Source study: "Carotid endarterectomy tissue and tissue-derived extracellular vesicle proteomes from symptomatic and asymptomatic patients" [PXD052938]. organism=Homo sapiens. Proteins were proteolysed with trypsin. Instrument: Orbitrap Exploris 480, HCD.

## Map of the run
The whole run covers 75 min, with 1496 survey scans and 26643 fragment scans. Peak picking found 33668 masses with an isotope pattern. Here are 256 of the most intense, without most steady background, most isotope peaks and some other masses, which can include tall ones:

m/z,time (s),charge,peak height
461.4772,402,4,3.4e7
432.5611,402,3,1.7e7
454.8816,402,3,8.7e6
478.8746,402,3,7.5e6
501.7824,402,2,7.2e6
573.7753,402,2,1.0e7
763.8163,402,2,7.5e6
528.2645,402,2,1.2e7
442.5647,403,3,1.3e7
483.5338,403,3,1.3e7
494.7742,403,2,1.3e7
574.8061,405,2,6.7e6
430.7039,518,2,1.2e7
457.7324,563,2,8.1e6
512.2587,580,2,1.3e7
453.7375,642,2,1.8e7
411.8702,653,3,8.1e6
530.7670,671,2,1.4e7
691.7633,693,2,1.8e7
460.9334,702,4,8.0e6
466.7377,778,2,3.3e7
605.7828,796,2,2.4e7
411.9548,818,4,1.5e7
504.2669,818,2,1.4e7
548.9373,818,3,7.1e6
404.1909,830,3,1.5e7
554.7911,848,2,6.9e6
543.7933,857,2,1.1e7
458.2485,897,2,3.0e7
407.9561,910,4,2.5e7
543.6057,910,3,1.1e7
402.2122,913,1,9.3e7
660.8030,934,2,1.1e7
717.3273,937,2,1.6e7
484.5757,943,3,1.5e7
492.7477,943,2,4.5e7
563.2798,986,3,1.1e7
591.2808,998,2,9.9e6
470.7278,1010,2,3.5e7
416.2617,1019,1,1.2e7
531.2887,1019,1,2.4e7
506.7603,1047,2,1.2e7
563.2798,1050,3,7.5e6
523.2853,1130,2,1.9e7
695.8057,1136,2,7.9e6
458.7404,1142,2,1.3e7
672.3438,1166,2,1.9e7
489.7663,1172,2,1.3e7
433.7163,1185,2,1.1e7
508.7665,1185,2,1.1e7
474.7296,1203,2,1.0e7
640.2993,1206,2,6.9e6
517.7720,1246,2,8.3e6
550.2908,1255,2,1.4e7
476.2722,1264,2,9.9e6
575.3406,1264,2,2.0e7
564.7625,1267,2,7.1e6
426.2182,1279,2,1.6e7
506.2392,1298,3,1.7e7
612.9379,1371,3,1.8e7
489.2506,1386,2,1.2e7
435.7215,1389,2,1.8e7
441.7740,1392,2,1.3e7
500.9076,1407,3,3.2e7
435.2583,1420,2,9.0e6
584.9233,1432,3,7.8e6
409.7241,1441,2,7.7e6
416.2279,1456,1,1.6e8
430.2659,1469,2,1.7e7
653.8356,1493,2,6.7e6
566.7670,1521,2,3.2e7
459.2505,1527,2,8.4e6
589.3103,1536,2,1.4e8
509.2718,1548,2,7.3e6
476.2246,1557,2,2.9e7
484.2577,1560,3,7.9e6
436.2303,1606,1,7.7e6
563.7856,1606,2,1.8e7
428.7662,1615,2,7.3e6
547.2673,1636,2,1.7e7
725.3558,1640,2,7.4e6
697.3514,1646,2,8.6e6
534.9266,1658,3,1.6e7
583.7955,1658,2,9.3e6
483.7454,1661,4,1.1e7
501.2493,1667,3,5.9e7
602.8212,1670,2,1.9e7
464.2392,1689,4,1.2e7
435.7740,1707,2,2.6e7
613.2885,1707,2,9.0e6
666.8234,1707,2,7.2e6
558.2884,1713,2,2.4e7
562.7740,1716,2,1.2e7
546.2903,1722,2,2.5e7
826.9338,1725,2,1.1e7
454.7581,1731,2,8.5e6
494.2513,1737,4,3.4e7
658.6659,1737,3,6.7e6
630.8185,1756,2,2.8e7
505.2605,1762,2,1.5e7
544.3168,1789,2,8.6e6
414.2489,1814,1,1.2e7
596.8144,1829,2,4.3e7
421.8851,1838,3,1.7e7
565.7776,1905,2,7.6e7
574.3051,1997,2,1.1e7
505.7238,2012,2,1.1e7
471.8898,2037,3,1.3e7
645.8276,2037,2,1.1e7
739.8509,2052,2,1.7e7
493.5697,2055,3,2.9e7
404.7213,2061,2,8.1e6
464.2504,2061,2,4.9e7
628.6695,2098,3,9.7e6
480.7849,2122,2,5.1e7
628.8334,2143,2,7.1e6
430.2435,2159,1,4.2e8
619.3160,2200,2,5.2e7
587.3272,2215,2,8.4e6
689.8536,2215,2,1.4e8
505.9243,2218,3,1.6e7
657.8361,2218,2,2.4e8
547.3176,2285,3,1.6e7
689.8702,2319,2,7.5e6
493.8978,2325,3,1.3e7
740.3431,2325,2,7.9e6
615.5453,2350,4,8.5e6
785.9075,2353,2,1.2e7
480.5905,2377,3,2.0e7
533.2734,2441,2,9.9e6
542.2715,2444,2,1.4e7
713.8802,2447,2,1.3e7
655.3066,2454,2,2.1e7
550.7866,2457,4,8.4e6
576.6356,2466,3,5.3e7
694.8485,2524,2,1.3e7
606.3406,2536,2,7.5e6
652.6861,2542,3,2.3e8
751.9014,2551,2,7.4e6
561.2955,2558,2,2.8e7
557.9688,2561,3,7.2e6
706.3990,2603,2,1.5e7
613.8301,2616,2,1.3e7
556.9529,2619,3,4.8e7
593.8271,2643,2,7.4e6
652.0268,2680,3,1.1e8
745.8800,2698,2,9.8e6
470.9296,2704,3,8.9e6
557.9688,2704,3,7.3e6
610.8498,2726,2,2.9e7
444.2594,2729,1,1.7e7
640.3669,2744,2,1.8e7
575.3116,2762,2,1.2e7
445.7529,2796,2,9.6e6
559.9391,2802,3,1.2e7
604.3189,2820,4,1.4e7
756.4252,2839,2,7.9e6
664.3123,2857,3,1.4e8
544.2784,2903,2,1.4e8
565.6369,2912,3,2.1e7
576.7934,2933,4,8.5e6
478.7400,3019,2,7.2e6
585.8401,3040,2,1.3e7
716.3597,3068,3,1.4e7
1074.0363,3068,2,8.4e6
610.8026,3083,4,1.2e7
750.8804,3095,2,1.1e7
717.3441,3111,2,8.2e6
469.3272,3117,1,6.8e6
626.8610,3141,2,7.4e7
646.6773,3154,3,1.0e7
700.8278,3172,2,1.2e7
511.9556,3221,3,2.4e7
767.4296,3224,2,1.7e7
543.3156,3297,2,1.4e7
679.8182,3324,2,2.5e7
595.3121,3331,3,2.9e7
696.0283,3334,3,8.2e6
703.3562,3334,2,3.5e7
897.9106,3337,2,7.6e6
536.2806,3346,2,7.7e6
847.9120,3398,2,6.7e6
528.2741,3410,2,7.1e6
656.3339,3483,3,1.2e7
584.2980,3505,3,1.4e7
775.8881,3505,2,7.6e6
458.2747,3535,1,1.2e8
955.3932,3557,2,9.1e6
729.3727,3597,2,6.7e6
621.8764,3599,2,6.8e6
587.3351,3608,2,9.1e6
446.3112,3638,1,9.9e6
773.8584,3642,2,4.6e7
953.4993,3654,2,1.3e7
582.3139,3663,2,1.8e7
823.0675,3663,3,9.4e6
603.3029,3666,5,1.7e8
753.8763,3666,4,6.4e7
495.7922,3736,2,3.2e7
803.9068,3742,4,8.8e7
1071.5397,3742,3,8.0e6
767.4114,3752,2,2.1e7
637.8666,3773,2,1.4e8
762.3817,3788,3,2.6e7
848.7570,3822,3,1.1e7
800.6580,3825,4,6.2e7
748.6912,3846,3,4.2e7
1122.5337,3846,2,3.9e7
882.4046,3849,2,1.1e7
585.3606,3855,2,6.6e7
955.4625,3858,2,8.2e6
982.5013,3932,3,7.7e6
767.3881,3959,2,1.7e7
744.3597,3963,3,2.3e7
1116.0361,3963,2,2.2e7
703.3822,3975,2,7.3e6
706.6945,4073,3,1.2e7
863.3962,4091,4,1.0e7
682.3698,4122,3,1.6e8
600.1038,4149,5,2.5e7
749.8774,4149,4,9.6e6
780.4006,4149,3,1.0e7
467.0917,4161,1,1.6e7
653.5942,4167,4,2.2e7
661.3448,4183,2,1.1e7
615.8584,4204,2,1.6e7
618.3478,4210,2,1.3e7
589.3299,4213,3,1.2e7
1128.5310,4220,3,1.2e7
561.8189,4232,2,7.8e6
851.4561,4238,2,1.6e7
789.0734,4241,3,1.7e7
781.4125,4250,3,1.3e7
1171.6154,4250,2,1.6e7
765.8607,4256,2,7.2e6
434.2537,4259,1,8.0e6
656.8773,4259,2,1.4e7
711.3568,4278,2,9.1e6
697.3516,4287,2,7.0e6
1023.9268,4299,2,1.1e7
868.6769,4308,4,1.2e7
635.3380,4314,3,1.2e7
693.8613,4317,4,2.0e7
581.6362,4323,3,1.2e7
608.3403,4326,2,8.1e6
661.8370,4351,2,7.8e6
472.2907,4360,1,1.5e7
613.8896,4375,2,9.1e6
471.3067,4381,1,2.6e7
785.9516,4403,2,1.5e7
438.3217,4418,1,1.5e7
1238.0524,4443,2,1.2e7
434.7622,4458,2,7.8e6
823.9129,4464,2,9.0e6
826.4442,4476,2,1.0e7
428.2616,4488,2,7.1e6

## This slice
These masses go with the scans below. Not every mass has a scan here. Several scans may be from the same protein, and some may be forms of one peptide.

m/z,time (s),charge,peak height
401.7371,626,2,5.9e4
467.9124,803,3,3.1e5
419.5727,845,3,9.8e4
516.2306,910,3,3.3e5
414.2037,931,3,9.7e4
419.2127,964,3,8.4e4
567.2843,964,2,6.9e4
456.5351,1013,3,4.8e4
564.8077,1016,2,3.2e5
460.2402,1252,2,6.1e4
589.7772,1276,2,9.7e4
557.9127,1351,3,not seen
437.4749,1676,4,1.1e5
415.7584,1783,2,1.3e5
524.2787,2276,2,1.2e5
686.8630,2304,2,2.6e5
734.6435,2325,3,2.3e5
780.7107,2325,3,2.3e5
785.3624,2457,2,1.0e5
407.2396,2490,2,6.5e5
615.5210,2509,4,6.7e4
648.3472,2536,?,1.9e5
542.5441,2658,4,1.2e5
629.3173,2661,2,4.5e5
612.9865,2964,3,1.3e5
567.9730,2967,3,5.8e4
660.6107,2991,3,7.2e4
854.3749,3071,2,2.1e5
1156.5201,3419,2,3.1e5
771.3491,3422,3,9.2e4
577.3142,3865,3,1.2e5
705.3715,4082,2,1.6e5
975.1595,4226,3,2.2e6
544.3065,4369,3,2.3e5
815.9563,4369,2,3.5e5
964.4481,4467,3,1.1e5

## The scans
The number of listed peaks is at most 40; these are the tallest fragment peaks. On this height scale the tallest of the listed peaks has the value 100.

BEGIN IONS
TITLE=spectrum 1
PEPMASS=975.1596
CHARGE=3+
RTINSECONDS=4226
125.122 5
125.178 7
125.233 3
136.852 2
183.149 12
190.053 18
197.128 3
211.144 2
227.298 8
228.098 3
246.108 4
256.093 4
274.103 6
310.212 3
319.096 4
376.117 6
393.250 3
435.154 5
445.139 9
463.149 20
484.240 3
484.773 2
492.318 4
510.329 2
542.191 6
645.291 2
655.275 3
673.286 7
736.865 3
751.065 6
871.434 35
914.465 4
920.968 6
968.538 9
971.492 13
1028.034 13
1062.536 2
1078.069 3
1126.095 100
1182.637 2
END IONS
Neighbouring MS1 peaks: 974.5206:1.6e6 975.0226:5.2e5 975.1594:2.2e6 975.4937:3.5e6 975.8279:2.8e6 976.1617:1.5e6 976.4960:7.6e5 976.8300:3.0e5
Assigned peaks: 968.538 -> y10; 484.773 -> y10++; 736.865 -> y14++; 871.434 -> y17++ +PTA; 920.968 -> y18++ +V; 971.492 -> y19++ +T; 1028.034 -> y20++ +L; 1126.095 -> y22++ +PV; 1182.637 -> y23++ +I; 190.053 -> b1 +(+42.01)-M(+15.99); 319.096 -> b2 +E; 376.117 -> b3 +G; 463.149 -> b4 +S; 673.286 -> b6 +PI; 445.139 -> b4-H2O; 542.191 -> b5-H2O; 655.275 -> b6-H2O; 435.154 -> a4; 645.291 -> a6; 183.149 -> int. PI-CO; 197.128 -> int. PV; 211.144 -> int. PI; 256.093 -> int. EGS-H2O; 274.103 -> int. EGS; 310.212 -> int. IPV; 510.329 -> int. PVLTV
Suggested sequence: (+42.01)-M(+15.99)EGSPIPVLTVPTAPYEDQRPAGGGGLR
Match confidence: probable, 90%

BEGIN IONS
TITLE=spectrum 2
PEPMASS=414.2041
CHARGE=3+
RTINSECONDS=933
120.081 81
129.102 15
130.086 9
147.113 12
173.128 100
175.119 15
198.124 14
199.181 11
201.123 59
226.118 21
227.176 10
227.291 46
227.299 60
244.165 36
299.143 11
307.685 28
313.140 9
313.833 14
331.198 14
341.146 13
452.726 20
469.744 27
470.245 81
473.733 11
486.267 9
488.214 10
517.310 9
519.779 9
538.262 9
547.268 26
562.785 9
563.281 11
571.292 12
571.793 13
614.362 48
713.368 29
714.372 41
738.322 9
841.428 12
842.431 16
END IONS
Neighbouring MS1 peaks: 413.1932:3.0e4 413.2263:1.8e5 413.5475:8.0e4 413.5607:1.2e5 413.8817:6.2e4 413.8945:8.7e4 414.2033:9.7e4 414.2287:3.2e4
Assigned peaks: 147.113 -> y1 +K; 244.165 -> y2 +P; 331.198 -> y3 +S; 473.733 -> y9++; 547.268 -> y10++ +F; 738.322 -> b6; 129.102 -> y1-H2O; 130.086 -> y1-NH3; 538.262 -> y10-H2O++; 120.081 -> imm(F)
Suggested sequence: FFRN(+0.98)GDTASPK
Match confidence: probable, 90%

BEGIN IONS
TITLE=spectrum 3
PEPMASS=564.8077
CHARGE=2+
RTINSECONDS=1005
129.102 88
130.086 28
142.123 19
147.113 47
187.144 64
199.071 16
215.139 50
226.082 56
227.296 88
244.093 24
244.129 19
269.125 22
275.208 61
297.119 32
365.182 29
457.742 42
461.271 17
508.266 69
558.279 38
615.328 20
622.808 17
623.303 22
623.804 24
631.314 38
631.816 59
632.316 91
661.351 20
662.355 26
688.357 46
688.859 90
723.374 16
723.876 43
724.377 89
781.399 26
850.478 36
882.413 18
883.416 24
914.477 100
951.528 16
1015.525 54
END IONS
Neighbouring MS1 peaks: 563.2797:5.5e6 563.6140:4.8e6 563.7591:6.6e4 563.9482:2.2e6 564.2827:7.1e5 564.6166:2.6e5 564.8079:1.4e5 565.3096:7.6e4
Assigned peaks: 147.113 -> y1 +K; 615.328 -> y5; 914.477 -> y8 +GEI; 457.742 -> y8++; 1015.525 -> y9 +T; 508.266 -> y9++; 215.139 -> b2 +IT; 129.102 -> y1-H2O; 130.086 -> y1-NH3; 850.478 -> y8-CH4SO; 951.528 -> y9-CH4SO; 187.144 -> a2
Suggested sequence: ITGEIM(+15.99)HALK
Match confidence: probable, 90%

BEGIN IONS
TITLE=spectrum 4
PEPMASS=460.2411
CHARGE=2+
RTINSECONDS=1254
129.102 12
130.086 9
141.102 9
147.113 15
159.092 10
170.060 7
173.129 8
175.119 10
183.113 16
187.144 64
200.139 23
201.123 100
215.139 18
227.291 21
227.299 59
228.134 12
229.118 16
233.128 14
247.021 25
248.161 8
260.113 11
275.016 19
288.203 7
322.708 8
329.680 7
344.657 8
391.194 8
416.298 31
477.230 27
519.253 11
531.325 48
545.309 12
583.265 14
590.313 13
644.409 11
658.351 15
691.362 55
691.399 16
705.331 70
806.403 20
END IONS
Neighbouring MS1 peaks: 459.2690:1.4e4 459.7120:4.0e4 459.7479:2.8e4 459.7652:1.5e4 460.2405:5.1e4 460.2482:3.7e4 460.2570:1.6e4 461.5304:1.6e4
Assigned peaks: 147.113 -> y1 +K; 477.230 -> y4 +TND; 590.313 -> y5 +L; 691.362 -> y6 +T; 229.118 -> b2 +DI; 129.102 -> y1-H2O; 130.086 -> y1-NH3; 201.123 -> a2
Suggested sequence: DITLTNDK
Match confidence: confident, 99%

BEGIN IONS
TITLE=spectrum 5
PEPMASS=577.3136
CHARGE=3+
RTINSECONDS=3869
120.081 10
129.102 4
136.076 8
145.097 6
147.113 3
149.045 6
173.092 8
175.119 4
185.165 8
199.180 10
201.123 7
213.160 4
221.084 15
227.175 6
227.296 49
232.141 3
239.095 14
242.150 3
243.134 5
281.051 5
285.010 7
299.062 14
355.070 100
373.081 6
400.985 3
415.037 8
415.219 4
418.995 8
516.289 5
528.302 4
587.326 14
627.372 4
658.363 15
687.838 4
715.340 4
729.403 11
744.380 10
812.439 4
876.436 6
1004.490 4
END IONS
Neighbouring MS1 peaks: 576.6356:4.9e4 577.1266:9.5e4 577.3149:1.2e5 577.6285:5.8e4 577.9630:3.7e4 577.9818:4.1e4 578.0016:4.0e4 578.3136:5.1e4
Assigned peaks: 175.119 -> y1 +R; 232.141 -> y2 +G; 516.289 -> y5 +NGI; 587.326 -> y6 +A; 658.363 -> y7 +A; 729.403 -> y8 +A; 876.436 -> y9 +M(+15.99); 1004.490 -> y10 +Q; 173.092 -> b2 +TA; 415.219 -> b4 +IE; 528.302 -> b5 +I; 627.372 -> b6 +V; 812.439 -> y9-CH4SO; 145.097 -> a2
Suggested sequence: TAIEIVVQM(+15.99)AAANGIGR
Match confidence: confident, 99%

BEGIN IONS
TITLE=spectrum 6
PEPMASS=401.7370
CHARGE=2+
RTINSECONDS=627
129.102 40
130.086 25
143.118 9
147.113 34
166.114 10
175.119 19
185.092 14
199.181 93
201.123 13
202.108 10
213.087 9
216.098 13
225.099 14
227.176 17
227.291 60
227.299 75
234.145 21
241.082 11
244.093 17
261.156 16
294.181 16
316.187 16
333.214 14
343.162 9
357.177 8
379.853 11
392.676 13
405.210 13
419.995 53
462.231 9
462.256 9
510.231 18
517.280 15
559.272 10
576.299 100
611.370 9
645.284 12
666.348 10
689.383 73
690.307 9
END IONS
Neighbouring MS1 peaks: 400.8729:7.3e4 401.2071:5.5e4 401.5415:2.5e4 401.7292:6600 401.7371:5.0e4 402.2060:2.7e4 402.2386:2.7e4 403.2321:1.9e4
Assigned peaks: 147.113 -> y1 +K; 261.156 -> y2 +N; 576.299 -> y5 +SDI; 689.383 -> y6 +I; 227.176 -> b2 +LI; 129.102 -> y1-H2O; 130.086 -> y1-NH3; 559.272 -> y5-NH3; 199.181 -> a2; 343.162 -> int. DIN
Suggested sequence: LISDINK
Match confidence: possible, 45%
Also possible: IINEVSK, unlikely, 10%
The fragments do not clearly separate these candidates.

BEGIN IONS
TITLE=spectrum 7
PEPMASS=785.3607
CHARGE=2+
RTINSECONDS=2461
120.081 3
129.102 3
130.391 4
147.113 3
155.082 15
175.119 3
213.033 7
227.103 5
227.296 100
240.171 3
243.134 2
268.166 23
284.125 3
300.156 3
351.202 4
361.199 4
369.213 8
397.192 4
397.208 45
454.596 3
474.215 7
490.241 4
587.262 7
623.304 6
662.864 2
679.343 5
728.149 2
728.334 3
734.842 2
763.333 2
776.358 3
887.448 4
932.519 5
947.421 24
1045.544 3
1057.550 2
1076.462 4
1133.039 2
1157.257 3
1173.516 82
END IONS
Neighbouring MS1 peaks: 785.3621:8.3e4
Assigned peaks: 175.119 -> y1 +R; 361.199 -> y2 +W; 490.241 -> y3 +E; 763.333 -> y6 +SAD; 947.421 -> y8 +PS; 474.215 -> y8++; 1076.462 -> y9 +E; 1173.516 -> y10 +P; 587.262 -> y10++; 155.082 -> b2 +PG; 268.166 -> b3 +L; 397.208 -> b4 +E; 623.304 -> b6 +PE; 240.171 -> a3; 369.213 -> a4; 776.358 -> prec-H2O++; 227.103 -> int. EP; 243.134 -> int. LE; 300.156 -> int. GLE
Suggested sequence: PGLEPEPSSADEWR
Match confidence: confident, 99%

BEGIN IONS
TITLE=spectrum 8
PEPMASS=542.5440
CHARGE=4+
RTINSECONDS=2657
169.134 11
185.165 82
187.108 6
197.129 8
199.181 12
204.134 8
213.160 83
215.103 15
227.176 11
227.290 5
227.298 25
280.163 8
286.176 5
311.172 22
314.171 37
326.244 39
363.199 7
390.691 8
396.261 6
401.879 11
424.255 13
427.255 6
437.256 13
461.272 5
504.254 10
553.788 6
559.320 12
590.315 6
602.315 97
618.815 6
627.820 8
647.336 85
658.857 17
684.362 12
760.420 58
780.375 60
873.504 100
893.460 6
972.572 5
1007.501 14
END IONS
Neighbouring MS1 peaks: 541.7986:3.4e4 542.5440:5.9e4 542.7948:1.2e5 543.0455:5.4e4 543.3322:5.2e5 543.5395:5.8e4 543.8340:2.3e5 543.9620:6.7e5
Assigned peaks: no ion series assigned
Suggested sequence: no confident match

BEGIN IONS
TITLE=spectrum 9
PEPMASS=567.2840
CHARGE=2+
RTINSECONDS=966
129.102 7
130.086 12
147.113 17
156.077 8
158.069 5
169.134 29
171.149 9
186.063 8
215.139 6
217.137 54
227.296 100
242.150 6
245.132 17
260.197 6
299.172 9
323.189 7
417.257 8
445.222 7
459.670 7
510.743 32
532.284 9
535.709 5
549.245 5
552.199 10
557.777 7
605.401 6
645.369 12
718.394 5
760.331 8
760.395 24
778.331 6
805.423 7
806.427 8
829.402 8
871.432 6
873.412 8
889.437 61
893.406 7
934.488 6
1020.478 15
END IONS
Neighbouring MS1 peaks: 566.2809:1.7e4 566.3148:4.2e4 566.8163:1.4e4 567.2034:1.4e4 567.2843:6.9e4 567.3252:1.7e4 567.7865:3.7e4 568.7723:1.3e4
Assigned peaks: 147.113 -> y1 +K; 417.257 -> y3 +RN; 532.284 -> y4 +D; 645.369 -> y5 +L; 323.189 -> y5++; 760.395 -> y6 +D; 889.437 -> y7 +E; 445.222 -> y7++; 1020.478 -> y8 +M; 510.743 -> y8++; 245.132 -> b2 +LM; 873.412 -> b7; 129.102 -> y1-H2O; 130.086 -> y1-NH3; 871.432 -> y7-H2O; 217.137 -> a2
Suggested sequence: LMEDLDRNK
Match confidence: confident, 99%

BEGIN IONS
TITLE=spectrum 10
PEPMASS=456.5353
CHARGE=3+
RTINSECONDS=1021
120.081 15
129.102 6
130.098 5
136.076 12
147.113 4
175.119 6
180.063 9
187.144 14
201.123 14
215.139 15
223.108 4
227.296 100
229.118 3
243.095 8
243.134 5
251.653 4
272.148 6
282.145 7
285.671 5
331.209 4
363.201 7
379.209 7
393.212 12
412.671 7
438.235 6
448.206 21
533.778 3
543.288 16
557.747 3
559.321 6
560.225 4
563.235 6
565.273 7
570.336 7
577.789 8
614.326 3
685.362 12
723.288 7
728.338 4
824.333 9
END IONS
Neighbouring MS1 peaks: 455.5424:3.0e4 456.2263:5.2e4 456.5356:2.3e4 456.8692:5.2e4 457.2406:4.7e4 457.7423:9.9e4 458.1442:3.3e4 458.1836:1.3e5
Assigned peaks: no ion series assigned
Suggested sequence: unidentified

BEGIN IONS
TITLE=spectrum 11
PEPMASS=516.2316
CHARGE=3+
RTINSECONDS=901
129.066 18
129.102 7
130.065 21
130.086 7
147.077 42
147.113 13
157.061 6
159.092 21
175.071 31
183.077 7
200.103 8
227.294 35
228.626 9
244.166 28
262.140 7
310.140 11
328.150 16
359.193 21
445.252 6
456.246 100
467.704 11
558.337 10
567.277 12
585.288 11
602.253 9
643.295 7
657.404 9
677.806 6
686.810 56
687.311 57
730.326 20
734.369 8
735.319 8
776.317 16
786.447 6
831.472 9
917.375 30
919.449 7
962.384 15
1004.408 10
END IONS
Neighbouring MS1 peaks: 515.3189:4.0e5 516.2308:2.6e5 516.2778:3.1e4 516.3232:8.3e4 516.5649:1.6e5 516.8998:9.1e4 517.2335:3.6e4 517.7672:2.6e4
Assigned peaks: 147.113 -> y1 +K; 262.140 -> y2 +D; 359.193 -> y3 +P; 456.246 -> y4 +P; 228.626 -> y4++; 585.288 -> y5 +E; 643.295 -> y10++; 686.810 -> y11++ +S; 730.326 -> y12++ +S; 175.071 -> b2 +SS; 776.317 -> b7; 129.102 -> y1-H2O; 130.086 -> y1-NH3; 567.277 -> y5-H2O; 677.806 -> y11-H2O++; 157.061 -> b2-H2O; 147.077 -> a2; 310.140 -> int. PPD; 159.092 -> imm(W); 687.311 -> y11++ isotope
Suggested sequence: SSSERNDWEPPDK
Match confidence: confident, 99%
Further peaks fit a co-eluting peptide: SSAEVIAQAR/2 at m/z 516.28, with 445.252 -> y4; 558.337 -> y5; 657.404 -> y6; 786.447 -> y7

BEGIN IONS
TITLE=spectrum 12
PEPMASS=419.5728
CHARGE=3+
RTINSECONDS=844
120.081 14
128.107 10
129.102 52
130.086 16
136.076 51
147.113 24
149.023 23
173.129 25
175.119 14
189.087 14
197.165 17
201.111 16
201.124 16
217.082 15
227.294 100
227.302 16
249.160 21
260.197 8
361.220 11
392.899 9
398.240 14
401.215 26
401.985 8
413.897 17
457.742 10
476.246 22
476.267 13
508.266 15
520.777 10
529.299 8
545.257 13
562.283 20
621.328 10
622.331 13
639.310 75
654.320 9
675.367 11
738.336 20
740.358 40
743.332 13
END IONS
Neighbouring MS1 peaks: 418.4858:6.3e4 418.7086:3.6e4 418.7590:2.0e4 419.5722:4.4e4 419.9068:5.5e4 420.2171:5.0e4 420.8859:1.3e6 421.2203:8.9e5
Against scan 3, this peptide measures about 128.10 Da heavier. The peaks in common include scan 3's y1, y8++ and y9++.
Assigned peaks: 147.113 -> y1 +K; 260.197 -> y2 +L; 457.742 -> y8++; 508.266 -> y9++ +T; 529.299 -> b5; 129.102 -> y1-H2O; 130.086 -> y1-NH3; 476.267 -> y9-CH4SO++; 398.240 -> prec-CH4SO+++; 413.897 -> prec-NH3+++
Suggested sequence: KITGEIM(+15.99)HALK
Match confidence: probable, 90%

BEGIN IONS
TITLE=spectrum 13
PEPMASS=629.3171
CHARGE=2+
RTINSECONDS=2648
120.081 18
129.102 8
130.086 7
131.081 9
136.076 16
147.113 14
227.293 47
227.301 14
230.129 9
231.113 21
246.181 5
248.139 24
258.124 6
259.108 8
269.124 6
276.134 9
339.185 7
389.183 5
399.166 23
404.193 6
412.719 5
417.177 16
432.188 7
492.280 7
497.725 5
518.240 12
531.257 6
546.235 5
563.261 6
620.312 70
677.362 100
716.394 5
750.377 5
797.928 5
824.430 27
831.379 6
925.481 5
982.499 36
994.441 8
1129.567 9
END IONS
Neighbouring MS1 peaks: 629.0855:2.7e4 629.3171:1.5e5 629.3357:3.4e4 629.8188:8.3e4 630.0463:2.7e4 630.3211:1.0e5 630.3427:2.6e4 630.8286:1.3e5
Assigned peaks: 147.113 -> y1 +K; 246.181 -> y2 +V; 677.362 -> y6; 339.185 -> y6++; 824.430 -> y7 +F; 412.719 -> y7++; 925.481 -> y8 +T; 982.499 -> y9 +G; 1129.567 -> y10 +F; 276.134 -> b2 +QF; 129.102 -> y1-H2O; 130.086 -> y1-NH3; 258.124 -> b2-H2O; 259.108 -> b2-NH3; 417.177 -> b4-NH3; 563.261 -> b5-H2O; 831.379 -> b8-H2O; 994.441 -> b9-H2O; 248.139 -> a2; 620.312 -> prec-H2O++; 269.124 -> int. PGN; 432.188 -> int. PGNY; 531.257 -> int. PGNYV; 120.081 -> imm(F); 136.076 -> imm(Y)
Suggested sequence: QFGTFPGNYVK
Match confidence: confident, 99%

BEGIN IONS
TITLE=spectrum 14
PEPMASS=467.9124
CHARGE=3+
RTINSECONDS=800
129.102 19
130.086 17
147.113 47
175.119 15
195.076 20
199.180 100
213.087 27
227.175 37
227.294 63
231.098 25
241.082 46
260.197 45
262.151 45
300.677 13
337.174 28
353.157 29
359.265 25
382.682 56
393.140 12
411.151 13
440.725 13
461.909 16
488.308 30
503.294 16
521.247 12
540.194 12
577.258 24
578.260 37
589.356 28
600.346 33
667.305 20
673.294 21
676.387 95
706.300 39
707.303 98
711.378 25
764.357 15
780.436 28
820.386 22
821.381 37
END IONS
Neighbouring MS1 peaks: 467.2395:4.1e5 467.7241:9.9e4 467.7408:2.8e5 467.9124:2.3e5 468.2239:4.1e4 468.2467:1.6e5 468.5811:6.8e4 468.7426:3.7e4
Assigned peaks: 175.119 -> y1 +R; 262.151 -> y2 +S; 503.294 -> y4 +LQ; 600.346 -> y5 +P; 300.677 -> y5++; 780.436 -> y7 +PT(-18.01); 353.157 -> b3 +HSQ; 521.247 -> b5 +PA; 461.909 -> prec-H2O+++
Suggested sequence: HSQPATPT(-18.01)PLQSR
Match confidence: likely, 70%
Also possible: HSQPAT(-18.01)PTPLQSR, unlikely, 15%
The peaks do not settle the modification site.

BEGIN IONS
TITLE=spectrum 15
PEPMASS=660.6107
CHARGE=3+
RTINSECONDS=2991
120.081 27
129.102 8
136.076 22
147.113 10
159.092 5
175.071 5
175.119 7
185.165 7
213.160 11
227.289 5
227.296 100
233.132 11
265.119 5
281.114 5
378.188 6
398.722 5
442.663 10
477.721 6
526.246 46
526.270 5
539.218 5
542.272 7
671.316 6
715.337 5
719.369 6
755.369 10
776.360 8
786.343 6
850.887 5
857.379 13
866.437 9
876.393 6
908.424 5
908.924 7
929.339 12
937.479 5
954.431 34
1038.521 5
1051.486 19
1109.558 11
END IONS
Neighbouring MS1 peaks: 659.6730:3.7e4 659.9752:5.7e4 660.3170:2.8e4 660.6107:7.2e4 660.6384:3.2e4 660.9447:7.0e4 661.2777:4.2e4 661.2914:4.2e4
Assigned peaks: 175.119 -> y1 +R; 542.272 -> y4 +YFG; 671.316 -> y5 +E; 786.343 -> y6 +D; 857.379 -> y7 +A; 954.431 -> y8 +P; 477.721 -> y8++; 1051.486 -> y9 +P; 526.246 -> y9++; 539.218 -> b4; 929.339 -> b7 +M(+15.99)EN; 233.132 -> a2; 120.081 -> imm(F); 136.076 -> imm(Y)
Suggested sequence: M(+15.99)LYDM(+15.99)ENPPADEYFGR
Match confidence: confident, 99%
Further peaks fit a co-eluting peptide: VLATAFDTTLGGR/2 at m/z 661.36, with 213.160 -> b2; 719.369 -> y7; 866.437 -> y8; 937.479 -> y9; 1038.521 -> y10; 1109.558 -> y11

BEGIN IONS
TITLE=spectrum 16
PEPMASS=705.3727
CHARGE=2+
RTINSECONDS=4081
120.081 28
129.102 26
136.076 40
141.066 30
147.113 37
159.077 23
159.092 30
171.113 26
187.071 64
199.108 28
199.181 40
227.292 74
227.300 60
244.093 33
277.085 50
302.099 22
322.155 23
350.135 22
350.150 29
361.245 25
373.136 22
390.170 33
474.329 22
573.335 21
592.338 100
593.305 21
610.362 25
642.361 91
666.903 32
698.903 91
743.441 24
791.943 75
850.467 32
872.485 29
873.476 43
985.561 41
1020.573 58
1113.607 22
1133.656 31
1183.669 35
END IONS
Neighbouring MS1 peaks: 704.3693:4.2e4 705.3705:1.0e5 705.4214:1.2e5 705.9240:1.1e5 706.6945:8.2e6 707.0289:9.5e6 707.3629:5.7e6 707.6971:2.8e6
Assigned peaks: 147.113 -> y1 +K; 850.467 -> y8; 1020.573 -> y10 +GI; 1133.656 -> y11 +L; 277.085 -> b2 +M(+15.99)E; 390.170 -> b3 +L; 129.102 -> y1-H2O; 136.076 -> imm(Y)
Suggested sequence: M(+15.99)ELGIDLLAYGAK
Match confidence: probable, 90%
Further peaks fit a co-eluting peptide: ILPTLEAVAALGNK/2 at m/z 705.42, with 573.335 -> y6; 743.441 -> y8; 872.485 -> y9; 1183.669 -> y12

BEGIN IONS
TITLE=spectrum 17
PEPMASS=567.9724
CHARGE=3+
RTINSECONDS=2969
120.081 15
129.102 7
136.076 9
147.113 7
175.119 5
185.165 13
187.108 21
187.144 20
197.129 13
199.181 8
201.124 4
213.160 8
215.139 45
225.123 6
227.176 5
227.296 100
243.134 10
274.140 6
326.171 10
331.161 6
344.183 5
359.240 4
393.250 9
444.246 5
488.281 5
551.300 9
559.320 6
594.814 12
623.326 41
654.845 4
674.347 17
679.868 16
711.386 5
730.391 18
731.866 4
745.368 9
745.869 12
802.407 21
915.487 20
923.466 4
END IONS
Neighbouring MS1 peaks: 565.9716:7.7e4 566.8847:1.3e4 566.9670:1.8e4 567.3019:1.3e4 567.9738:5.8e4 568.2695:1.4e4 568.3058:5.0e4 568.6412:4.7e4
Assigned peaks: 175.119 -> y1 +R; 359.240 -> y3 +IA; 488.281 -> y4 +E; 559.320 -> y5 +A; 674.347 -> y6 +D; 802.407 -> y7 +Q; 915.487 -> y8 +L; 551.300 -> y9++ +K(+58.01); 594.814 -> y10++ +S; 623.326 -> y11++ +G; 679.868 -> y12++ +I; 730.391 -> y13++ +T; 243.134 -> b2 +EL; 344.183 -> b3 +T; 225.123 -> b2-H2O; 326.171 -> b3-H2O; 215.139 -> a2; 274.140 -> int. SK(+58.01); 331.161 -> int. GSK(+58.01); 444.246 -> int. IGSK(+58.01)
Suggested sequence: ELTIGSK(+58.01)LQDAEIAR
Match confidence: likely, 75%

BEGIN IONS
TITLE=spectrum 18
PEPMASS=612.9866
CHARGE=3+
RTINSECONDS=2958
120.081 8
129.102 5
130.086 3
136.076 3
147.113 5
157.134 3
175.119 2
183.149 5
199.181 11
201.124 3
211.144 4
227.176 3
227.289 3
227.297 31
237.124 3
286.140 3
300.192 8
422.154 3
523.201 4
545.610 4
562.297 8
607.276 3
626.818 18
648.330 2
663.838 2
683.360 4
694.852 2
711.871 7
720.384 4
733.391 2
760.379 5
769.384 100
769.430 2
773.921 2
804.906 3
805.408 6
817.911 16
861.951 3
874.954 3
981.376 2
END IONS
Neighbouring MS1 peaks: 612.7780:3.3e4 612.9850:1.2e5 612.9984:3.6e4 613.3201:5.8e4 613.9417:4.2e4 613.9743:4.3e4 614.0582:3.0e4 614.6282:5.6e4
Assigned peaks: 300.192 -> y3 +PLA; 562.297 -> b10++; 626.818 -> b11++ +E; 683.360 -> b12++ +I; 711.871 -> b13++ +G; 769.384 -> b14++ +D; 817.911 -> b15++ +P; 760.379 -> b14-H2O++; 183.149 -> int. PL-CO; 199.181 -> int. LL-CO; 211.144 -> int. PL; 227.176 -> int. LL; 286.140 -> int. IGD
Suggested sequence: RELLGRGPEDEIGDPLA
Match confidence: probable, 90%

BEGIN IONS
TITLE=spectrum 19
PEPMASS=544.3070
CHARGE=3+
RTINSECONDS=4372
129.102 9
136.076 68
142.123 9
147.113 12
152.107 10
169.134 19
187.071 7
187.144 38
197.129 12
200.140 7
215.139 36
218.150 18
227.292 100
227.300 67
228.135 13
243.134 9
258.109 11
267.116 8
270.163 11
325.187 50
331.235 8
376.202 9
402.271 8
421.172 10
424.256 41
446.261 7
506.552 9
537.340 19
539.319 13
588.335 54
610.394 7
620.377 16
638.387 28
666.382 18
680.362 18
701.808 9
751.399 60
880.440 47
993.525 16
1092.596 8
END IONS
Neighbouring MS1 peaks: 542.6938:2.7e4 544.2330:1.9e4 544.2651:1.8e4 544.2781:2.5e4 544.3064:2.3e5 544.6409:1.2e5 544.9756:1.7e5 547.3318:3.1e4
Assigned peaks: 147.113 -> y1 +K; 218.150 -> y2 +A; 331.235 -> y3 +I; 402.271 -> y4 +A; 588.335 -> y6 +GE; 751.399 -> y7 +Y; 376.202 -> y7++; 880.440 -> y8 +E; 993.525 -> y9 +L; 1092.596 -> y10 +V; 215.139 -> b2 +LT; 539.319 -> b5 +PVQ; 638.387 -> b6 +V; 129.102 -> y1-H2O; 200.140 -> y2-H2O; 197.129 -> b2-H2O; 620.377 -> b6-H2O; 187.144 -> a2; 610.394 -> a6; 187.071 -> int. GE; 228.135 -> int. VQ; 243.134 -> int. LE; 258.109 -> int. GEA; 325.187 -> int. PVQ; 421.172 -> int. YGEA; 424.256 -> int. PVQV; 537.340 -> int. PVQVL; 666.382 -> int. PVQVLE; 136.076 -> imm(Y)
Suggested sequence: LTPVQVLEYGEAIAK
Match confidence: confident, 99%

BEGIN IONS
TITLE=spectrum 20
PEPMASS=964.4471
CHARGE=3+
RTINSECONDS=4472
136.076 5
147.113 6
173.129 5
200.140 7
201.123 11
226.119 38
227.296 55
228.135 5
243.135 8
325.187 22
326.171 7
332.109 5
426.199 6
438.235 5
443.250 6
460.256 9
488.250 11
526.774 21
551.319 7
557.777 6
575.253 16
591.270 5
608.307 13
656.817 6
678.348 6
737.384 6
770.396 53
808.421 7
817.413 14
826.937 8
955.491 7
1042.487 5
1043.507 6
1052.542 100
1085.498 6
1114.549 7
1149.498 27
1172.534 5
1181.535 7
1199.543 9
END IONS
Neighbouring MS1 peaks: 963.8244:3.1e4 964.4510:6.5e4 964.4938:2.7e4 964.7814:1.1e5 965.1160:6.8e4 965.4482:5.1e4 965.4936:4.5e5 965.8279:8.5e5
Assigned peaks: 147.113 -> y1 +K; 1149.498 -> y9; 575.253 -> y9++; 228.135 -> b2 +QV; 1199.543 -> b11; 1085.498 -> y9-CH4SO; 1172.534 -> y10-CH4SO; 426.199 -> b4-H2O; 1181.535 -> b11-H2O; 200.140 -> a2
Suggested sequence: QVSEDPDIDSLLETLSPEEM(+15.99)EELEK
Match confidence: possible, 60%

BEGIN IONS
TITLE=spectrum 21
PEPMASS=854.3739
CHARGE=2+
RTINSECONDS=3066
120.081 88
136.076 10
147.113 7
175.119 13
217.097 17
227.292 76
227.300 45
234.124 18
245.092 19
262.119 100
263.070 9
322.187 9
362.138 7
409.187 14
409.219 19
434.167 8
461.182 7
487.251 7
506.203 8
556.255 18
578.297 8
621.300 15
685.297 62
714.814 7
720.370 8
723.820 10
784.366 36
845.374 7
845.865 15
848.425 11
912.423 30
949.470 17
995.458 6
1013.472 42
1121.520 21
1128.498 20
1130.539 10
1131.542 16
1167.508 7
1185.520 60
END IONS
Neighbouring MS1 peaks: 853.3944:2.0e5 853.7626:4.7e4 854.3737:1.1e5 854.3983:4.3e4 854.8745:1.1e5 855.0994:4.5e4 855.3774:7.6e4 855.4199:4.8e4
Assigned peaks: 175.119 -> y1 +R; 322.187 -> y2 +F; 409.219 -> y3 +S; 556.255 -> y4 +M(+15.99); 685.297 -> y5 +E; 784.366 -> y6 +V; 912.423 -> y7 +Q; 1013.472 -> y8 +T; 1128.498 -> y9 +D; 1185.520 -> y10 +G; 723.820 -> y12++ +FN; 262.119 -> b2 +FN; 409.187 -> b3 +F; 621.300 -> y5-CH4SO; 720.370 -> y6-CH4SO; 848.425 -> y7-CH4SO; 949.470 -> y8-CH4SO; 995.458 -> y8-H2O; 1121.520 -> y10-CH4SO; 1167.508 -> y10-H2O; 714.814 -> y12-H2O++; 245.092 -> b2-NH3; 506.203 -> b4-NH3; 234.124 -> a2; 845.374 -> prec-H2O++; 845.865 -> prec-NH3++; 434.167 -> int. FNGD; 120.081 -> imm(F)
Suggested sequence: FNFNGDTQVEM(+15.99)SFR
Match confidence: confident, 99%

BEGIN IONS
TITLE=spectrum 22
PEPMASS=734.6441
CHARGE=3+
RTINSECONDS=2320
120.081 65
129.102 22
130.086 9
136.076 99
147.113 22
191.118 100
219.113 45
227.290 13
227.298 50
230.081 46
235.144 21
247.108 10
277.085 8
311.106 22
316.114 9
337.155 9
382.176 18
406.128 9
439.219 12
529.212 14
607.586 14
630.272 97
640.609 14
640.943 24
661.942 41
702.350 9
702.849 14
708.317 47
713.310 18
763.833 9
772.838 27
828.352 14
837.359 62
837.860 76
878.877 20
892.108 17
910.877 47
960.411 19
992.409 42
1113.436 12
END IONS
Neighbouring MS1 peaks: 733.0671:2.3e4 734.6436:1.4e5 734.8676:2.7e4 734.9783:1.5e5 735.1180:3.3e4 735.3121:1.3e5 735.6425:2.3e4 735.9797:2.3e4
Assigned peaks: 147.113 -> y1 +K; 439.219 -> y3 +YE; 630.272 -> y9++; 708.317 -> y11++ +GV; 772.838 -> y12++ +E; 837.359 -> y13++ +E; 910.877 -> y14++ +M(+15.99); 607.586 -> y14+++; 992.409 -> y15++ +Y; 661.942 -> y15+++; 219.113 -> b2 +AF; 382.176 -> b3 +Y; 529.212 -> b4 +M(+15.99); 129.102 -> y1-H2O; 130.086 -> y1-NH3; 763.833 -> y12-H2O++; 828.352 -> y13-H2O++; 878.877 -> y14-CH4SO++; 960.411 -> y15-CH4SO++; 191.118 -> a2; 713.310 -> prec-CH4SO+++; 277.085 -> int. M(+15.99)E; 311.106 -> int. YM(+15.99); 316.114 -> int. EEG; 406.128 -> int. M(+15.99)EE; 120.081 -> imm(F); 136.076 -> imm(Y); 837.860 -> y13++ isotope
Suggested sequence: AFYM(+15.99)EEGVPYC(+57.02)ERDYEK
Match confidence: confident, 99%

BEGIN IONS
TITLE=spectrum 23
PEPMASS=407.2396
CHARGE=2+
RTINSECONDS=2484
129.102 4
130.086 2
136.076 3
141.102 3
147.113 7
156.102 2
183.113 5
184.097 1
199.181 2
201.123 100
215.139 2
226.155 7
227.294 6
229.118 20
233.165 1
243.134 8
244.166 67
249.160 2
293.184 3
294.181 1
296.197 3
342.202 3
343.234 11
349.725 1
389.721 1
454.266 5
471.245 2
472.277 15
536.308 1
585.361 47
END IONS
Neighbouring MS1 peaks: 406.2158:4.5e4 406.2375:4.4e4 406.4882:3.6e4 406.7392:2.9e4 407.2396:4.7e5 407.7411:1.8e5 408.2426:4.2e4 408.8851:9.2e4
Assigned peaks: 147.113 -> y1 +K; 244.166 -> y2 +P; 343.234 -> y3 +V; 472.277 -> y4 +E; 585.361 -> y5 +L; 293.184 -> y5++; 349.725 -> y6++ +L; 229.118 -> b2 +DL; 342.202 -> b3 +L; 471.245 -> b4 +E; 129.102 -> y1-H2O; 130.086 -> y1-NH3; 226.155 -> y2-H2O; 454.266 -> y4-H2O; 201.123 -> a2; 215.139 -> int. LE-CO; 243.134 -> int. LE
Suggested sequence: DLLEVPK
Match confidence: confident, 99%

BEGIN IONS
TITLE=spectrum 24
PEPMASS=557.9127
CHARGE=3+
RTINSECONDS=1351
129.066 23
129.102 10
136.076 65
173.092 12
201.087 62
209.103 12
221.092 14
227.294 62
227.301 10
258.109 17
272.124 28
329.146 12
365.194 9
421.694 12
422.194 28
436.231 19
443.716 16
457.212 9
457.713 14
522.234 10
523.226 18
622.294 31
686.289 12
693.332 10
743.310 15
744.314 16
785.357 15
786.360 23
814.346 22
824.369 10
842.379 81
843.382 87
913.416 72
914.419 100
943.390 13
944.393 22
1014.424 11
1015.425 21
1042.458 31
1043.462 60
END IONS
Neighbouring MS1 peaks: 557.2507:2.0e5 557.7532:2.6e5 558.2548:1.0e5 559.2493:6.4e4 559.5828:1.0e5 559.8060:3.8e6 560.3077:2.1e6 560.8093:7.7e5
Assigned peaks: no ion series assigned
Suggested sequence: no reliable match

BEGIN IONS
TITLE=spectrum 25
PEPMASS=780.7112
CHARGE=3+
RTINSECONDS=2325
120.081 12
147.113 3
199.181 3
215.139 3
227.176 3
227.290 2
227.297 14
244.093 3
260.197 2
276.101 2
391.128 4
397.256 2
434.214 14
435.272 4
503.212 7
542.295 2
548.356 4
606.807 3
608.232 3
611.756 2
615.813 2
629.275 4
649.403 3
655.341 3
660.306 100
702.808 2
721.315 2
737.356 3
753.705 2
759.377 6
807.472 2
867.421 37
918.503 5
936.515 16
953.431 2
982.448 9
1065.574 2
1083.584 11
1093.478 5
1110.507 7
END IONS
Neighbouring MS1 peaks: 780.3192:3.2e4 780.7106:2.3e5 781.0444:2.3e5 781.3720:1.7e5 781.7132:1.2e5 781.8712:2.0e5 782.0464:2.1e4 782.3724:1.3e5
Assigned peaks: 147.113 -> y1 +K; 260.197 -> y2 +L; 397.256 -> y3 +H; 655.341 -> y5 +EE; 867.421 -> y7 +PD; 434.214 -> y7++; 982.448 -> y8 +D; 1110.507 -> y9 +Q; 629.275 -> y10++ +M(+15.99); 702.808 -> y11++ +F; 953.431 -> y16++; 227.176 -> b2 +IL; 435.272 -> b4 +AH; 548.356 -> b5 +L; 649.403 -> b6 +T; 807.472 -> b8 +GT; 936.515 -> b9 +E; 1083.584 -> b10 +F; 542.295 -> b10++; 615.813 -> b11++ +M(+15.99); 737.356 -> b13++ +QD; 1093.478 -> y9-NH3; 918.503 -> b9-H2O; 1065.574 -> b10-H2O; 606.807 -> b11-H2O++; 199.181 -> a2; 759.377 -> prec-CH4SO+++; 215.139 -> int. LT; 244.093 -> int. QD; 276.101 -> int. M(+15.99)Q; 391.128 -> int. M(+15.99)QD; 608.232 -> int. PDEEH; 721.315 -> int. PDEEHL; 120.081 -> imm(F)
Suggested sequence: ILAHLTGTEFM(+15.99)QDPDEEHLK
Match confidence: confident, 99%

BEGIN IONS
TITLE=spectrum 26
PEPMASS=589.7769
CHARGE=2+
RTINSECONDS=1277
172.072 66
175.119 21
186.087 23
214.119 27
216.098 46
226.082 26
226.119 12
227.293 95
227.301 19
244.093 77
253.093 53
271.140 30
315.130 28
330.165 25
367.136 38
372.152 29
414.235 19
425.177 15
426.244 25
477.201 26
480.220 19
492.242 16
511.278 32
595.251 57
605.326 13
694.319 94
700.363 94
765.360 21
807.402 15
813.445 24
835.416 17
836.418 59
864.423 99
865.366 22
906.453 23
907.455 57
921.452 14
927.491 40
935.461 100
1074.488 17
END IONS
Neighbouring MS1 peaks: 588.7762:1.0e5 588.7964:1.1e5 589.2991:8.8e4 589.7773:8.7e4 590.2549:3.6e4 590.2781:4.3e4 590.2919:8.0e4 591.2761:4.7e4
Assigned peaks: no ion series assigned
Suggested sequence: no confident match

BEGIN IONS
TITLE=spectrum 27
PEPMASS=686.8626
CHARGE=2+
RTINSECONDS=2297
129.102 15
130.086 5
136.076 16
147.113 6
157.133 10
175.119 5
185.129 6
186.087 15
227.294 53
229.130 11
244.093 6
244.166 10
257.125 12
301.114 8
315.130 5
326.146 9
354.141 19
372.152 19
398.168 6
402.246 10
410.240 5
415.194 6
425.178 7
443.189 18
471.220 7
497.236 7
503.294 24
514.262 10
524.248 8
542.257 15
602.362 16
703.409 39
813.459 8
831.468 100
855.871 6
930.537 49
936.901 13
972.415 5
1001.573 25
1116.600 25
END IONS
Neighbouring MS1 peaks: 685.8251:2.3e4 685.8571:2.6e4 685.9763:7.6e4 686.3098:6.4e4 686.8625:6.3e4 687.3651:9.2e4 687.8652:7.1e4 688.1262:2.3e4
Assigned peaks: 175.119 -> y1 +R; 402.246 -> y4 +GGL; 503.294 -> y5 +T; 602.362 -> y6 +V; 703.409 -> y7 +T; 831.468 -> y8 +Q; 930.537 -> y9 +V; 1001.573 -> y10 +A; 1116.600 -> y11 +D; 186.087 -> b3 +AGG; 257.125 -> b4 +A; 372.152 -> b5 +D; 443.189 -> b6 +A; 542.257 -> b7 +V; 813.459 -> y8-H2O; 354.141 -> b5-H2O; 425.178 -> b6-H2O; 524.248 -> b7-H2O; 229.130 -> a4; 415.194 -> a6; 514.262 -> a7; 244.093 -> int. GAD; 301.114 -> int. GGAD; 315.130 -> int. GADA
Suggested sequence: AGGADAVQTVTGGLR
Match confidence: confident, 99%

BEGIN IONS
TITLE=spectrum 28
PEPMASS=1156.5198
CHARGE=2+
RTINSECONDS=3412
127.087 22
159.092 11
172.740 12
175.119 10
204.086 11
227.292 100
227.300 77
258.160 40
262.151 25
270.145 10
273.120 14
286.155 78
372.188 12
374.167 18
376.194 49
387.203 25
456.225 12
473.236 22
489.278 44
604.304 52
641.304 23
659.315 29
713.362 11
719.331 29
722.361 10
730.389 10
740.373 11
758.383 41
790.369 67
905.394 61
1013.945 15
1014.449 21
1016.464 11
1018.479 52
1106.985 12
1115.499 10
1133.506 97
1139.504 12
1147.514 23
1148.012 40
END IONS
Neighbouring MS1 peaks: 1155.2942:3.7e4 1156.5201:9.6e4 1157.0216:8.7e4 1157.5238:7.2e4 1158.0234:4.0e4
Assigned peaks: 175.119 -> y1 +R; 262.151 -> y2 +S; 376.194 -> y3 +N; 489.278 -> y4 +I; 604.304 -> y5 +D; 719.331 -> y6 +D; 790.369 -> y7 +A; 905.394 -> y8 +D; 1018.479 -> y9 +L; 1133.506 -> y10 +D; 1013.945 -> y18++; 1106.985 -> y19++ +W; 286.155 -> b2 +VW; 387.203 -> b3 +T; 659.315 -> b6 +SGQ; 758.383 -> b7 +V; 1016.464 -> b9 +EE; 1115.499 -> y10-H2O; 456.225 -> b4-H2O; 641.304 -> b6-H2O; 740.373 -> b7-H2O; 258.160 -> a2; 730.389 -> a7; 1147.514 -> prec-H2O++; 1148.012 -> prec-NH3++; 273.120 -> int. SGQ; 372.188 -> int. SGQV; 374.167 -> int. TSGQ; 159.092 -> imm(W); 1014.449 -> y18++ isotope
Suggested sequence: VWTSGQVEEYDLDADDINSR
Match confidence: confident, 99%

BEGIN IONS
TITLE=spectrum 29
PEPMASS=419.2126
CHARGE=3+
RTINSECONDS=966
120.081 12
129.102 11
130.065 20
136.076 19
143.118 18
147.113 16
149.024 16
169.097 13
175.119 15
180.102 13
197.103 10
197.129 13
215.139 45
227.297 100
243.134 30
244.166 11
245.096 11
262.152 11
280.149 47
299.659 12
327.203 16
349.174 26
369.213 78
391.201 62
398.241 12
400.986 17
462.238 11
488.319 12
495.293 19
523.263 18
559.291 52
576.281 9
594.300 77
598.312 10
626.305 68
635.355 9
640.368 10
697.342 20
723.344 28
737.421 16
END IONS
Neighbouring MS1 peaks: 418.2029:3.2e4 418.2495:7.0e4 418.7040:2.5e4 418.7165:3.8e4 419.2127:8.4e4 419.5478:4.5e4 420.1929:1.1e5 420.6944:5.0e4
Assigned peaks: 147.113 -> y1 +K; 391.201 -> y3 +PM(+15.99); 462.238 -> y4 +A; 559.291 -> y5 +P; 280.149 -> y5++; 626.305 -> b5; 697.342 -> b6 +A; 349.174 -> b6++; 129.102 -> y1-H2O; 327.203 -> y3-CH4SO; 398.241 -> y4-CH4SO; 495.293 -> y5-CH4SO; 197.103 -> b2-NH3; 598.312 -> a5
Suggested sequence: GRPWEAPAPM(+15.99)K
Match confidence: confident, 99%

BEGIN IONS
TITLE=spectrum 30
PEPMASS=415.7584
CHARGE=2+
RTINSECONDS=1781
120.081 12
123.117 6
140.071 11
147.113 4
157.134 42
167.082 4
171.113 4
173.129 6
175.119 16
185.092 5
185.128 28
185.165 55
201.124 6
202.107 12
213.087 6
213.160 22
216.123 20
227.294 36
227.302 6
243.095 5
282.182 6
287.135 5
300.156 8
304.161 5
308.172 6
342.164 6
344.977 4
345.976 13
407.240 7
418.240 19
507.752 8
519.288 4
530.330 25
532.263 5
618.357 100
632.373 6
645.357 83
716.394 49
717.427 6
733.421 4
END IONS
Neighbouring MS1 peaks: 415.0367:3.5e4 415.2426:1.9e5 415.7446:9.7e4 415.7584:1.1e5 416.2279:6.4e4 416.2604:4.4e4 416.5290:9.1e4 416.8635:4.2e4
Assigned peaks: 175.119 -> y1 +R; 418.240 -> y4 +SVG; 618.357 -> y6 +SI; 717.427 -> y7 +V; 213.160 -> b2 +LV; 282.182 -> b3-H2O; 185.165 -> a2
Suggested sequence: LVSISVGR
Match confidence: confident, 98%

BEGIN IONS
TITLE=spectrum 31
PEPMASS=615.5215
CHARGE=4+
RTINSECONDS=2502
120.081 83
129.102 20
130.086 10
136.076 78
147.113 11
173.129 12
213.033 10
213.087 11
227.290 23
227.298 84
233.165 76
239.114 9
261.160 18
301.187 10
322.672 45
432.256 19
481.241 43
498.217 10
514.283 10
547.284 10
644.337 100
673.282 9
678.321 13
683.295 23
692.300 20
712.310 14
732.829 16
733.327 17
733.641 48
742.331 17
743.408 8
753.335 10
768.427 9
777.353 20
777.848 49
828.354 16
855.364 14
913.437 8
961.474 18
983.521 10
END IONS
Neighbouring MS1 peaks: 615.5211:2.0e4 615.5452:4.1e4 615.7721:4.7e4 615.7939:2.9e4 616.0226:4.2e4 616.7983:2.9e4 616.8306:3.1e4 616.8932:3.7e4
Assigned peaks: 147.113 -> y1 +K; 498.217 -> y8++; 828.354 -> y14++; 733.641 -> y18+++; 261.160 -> b2 +FI; 732.829 -> b12++; 129.102 -> y1-H2O; 130.086 -> y1-NH3; 233.165 -> a2; 120.081 -> imm(F); 136.076 -> imm(Y); 733.327 -> b12++ isotope
Suggested sequence: FIYENHPDVFSDSSM(+15.99)DHFQK
Match confidence: possible, 60%

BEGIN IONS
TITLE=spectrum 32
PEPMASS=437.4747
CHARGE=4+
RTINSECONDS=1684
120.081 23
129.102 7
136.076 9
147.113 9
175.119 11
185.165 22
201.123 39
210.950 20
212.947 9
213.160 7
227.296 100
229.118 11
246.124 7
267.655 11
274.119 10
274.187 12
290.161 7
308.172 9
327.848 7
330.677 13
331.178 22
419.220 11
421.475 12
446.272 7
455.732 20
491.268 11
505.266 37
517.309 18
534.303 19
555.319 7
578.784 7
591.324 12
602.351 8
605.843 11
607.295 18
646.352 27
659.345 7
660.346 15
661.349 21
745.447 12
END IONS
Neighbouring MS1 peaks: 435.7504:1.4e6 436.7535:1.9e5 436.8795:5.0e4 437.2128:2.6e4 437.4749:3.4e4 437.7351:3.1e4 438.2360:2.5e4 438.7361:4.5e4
Assigned peaks: 175.119 -> y1 +R; 274.187 -> y2 +V; 534.303 -> y4 +PY; 267.655 -> y4++; 591.324 -> y5 +G; 419.220 -> y7++ +VM(+15.99); 455.732 -> b8++; 505.266 -> b9++ +V; 578.784 -> b10++ +M(+15.99); 607.295 -> b11++ +G; 421.475 -> prec-CH4SO++++; 136.076 -> imm(Y)
Suggested sequence: IRIDAM(+15.99)HGVM(+15.99)GPYVR
Match confidence: probable, 90%

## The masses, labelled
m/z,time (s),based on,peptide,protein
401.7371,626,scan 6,LISDINK (only a guess),"SPTBN1 (or a close relative), if the peptide is right"
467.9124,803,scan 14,HSQPATPT(-18.01)PLQSR (site uncertain),PDLIM7
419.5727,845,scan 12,KITGEIM(+15.99)HALK,PDLIM7
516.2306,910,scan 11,SSSERNDWEPPDK,SORBS1
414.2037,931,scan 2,FFRN(+0.98)GDTASPK,P4HB
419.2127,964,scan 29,GRPWEAPAPM(+15.99)K,FBLIM1
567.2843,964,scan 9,LMEDLDRNK,S100A6
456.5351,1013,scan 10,unassigned,-
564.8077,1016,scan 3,ITGEIM(+15.99)HALK,PDLIM7
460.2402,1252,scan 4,DITLTNDK,KIF5B
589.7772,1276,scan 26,unassigned,-
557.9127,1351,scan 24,unassigned,-
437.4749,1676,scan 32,IRIDAM(+15.99)HGVM(+15.99)GPYVR,PGM5
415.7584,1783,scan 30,LVSISVGR,SUSD5
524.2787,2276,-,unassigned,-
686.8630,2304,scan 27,AGGADAVQTVTGGLR,EHD4
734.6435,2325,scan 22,AFYM(+15.99)EEGVPYC(+57.02)ERDYEK,PDLIM7
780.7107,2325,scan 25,ILAHLTGTEFM(+15.99)QDPDEEHLK,PDLIM7
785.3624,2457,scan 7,PGLEPEPSSADEWR,SORBS1
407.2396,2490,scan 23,DLLEVPK,LMOD1
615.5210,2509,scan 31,FIYENHPDVFSDSSM(+15.99)DHFQK (uncertain),"MYOZ1, if the peptide is right"
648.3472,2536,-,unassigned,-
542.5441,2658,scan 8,unassigned,-
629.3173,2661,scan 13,QFGTFPGNYVK,SORBS1
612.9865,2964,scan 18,RELLGRGPEDEIGDPLA,LRP1
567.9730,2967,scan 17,ELTIGSK(+58.01)LQDAEIAR (uncertain),"S100A6, if the peptide is right"
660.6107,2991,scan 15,M(+15.99)LYDM(+15.99)ENPPADEYFGR,LPP
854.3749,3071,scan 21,FNFNGDTQVEM(+15.99)SFR,SORBS1
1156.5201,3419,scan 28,VWTSGQVEEYDLDADDINSR,AQP1
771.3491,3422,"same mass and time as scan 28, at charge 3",VWTSGQVEEYDLDADDINSR,AQP1
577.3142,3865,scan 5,TAIEIVVQM(+15.99)AAANGIGR,PGM5
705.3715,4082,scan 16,M(+15.99)ELGIDLLAYGAK,MYOZ1
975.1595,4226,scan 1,(+42.01)-M(+15.99)EGSPIPVLTVPTAPYEDQRPAGGGGLR,PGM5
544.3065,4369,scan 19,LTPVQVLEYGEAIAK,SORBS1
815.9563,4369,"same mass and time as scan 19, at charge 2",LTPVQVLEYGEAIAK,SORBS1
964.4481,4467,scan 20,QVSEDPDIDSLLETLSPEEM(+15.99)EELEK (uncertain),"LMOD1, if the peptide is right"

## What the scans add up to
- Scans 1, 5 and 32: 3 peptides of Phosphoglucomutase-like protein 5 (PGM5, Q15124). These scans cover residues 1-28, 74-90 and 225-239 of its 567 residues.
- Scans 3, 12, 14, 22 and 25: 5 peptides of PDZ and LIM domain protein 7 (PDLIM7, Q9NR12). These scans cover residues 169-188, 246-258, 347-357 and 378-394 of its 457 residues.
- Scans 7, 11, 13, 19 and 21: 5 peptides of Sorbin and SH3 domain-containing protein 1 (SORBS1, Q9BX66). These scans cover residues 100-113, 509-521, 861-889 and 1278-1288 of its 1292 residues.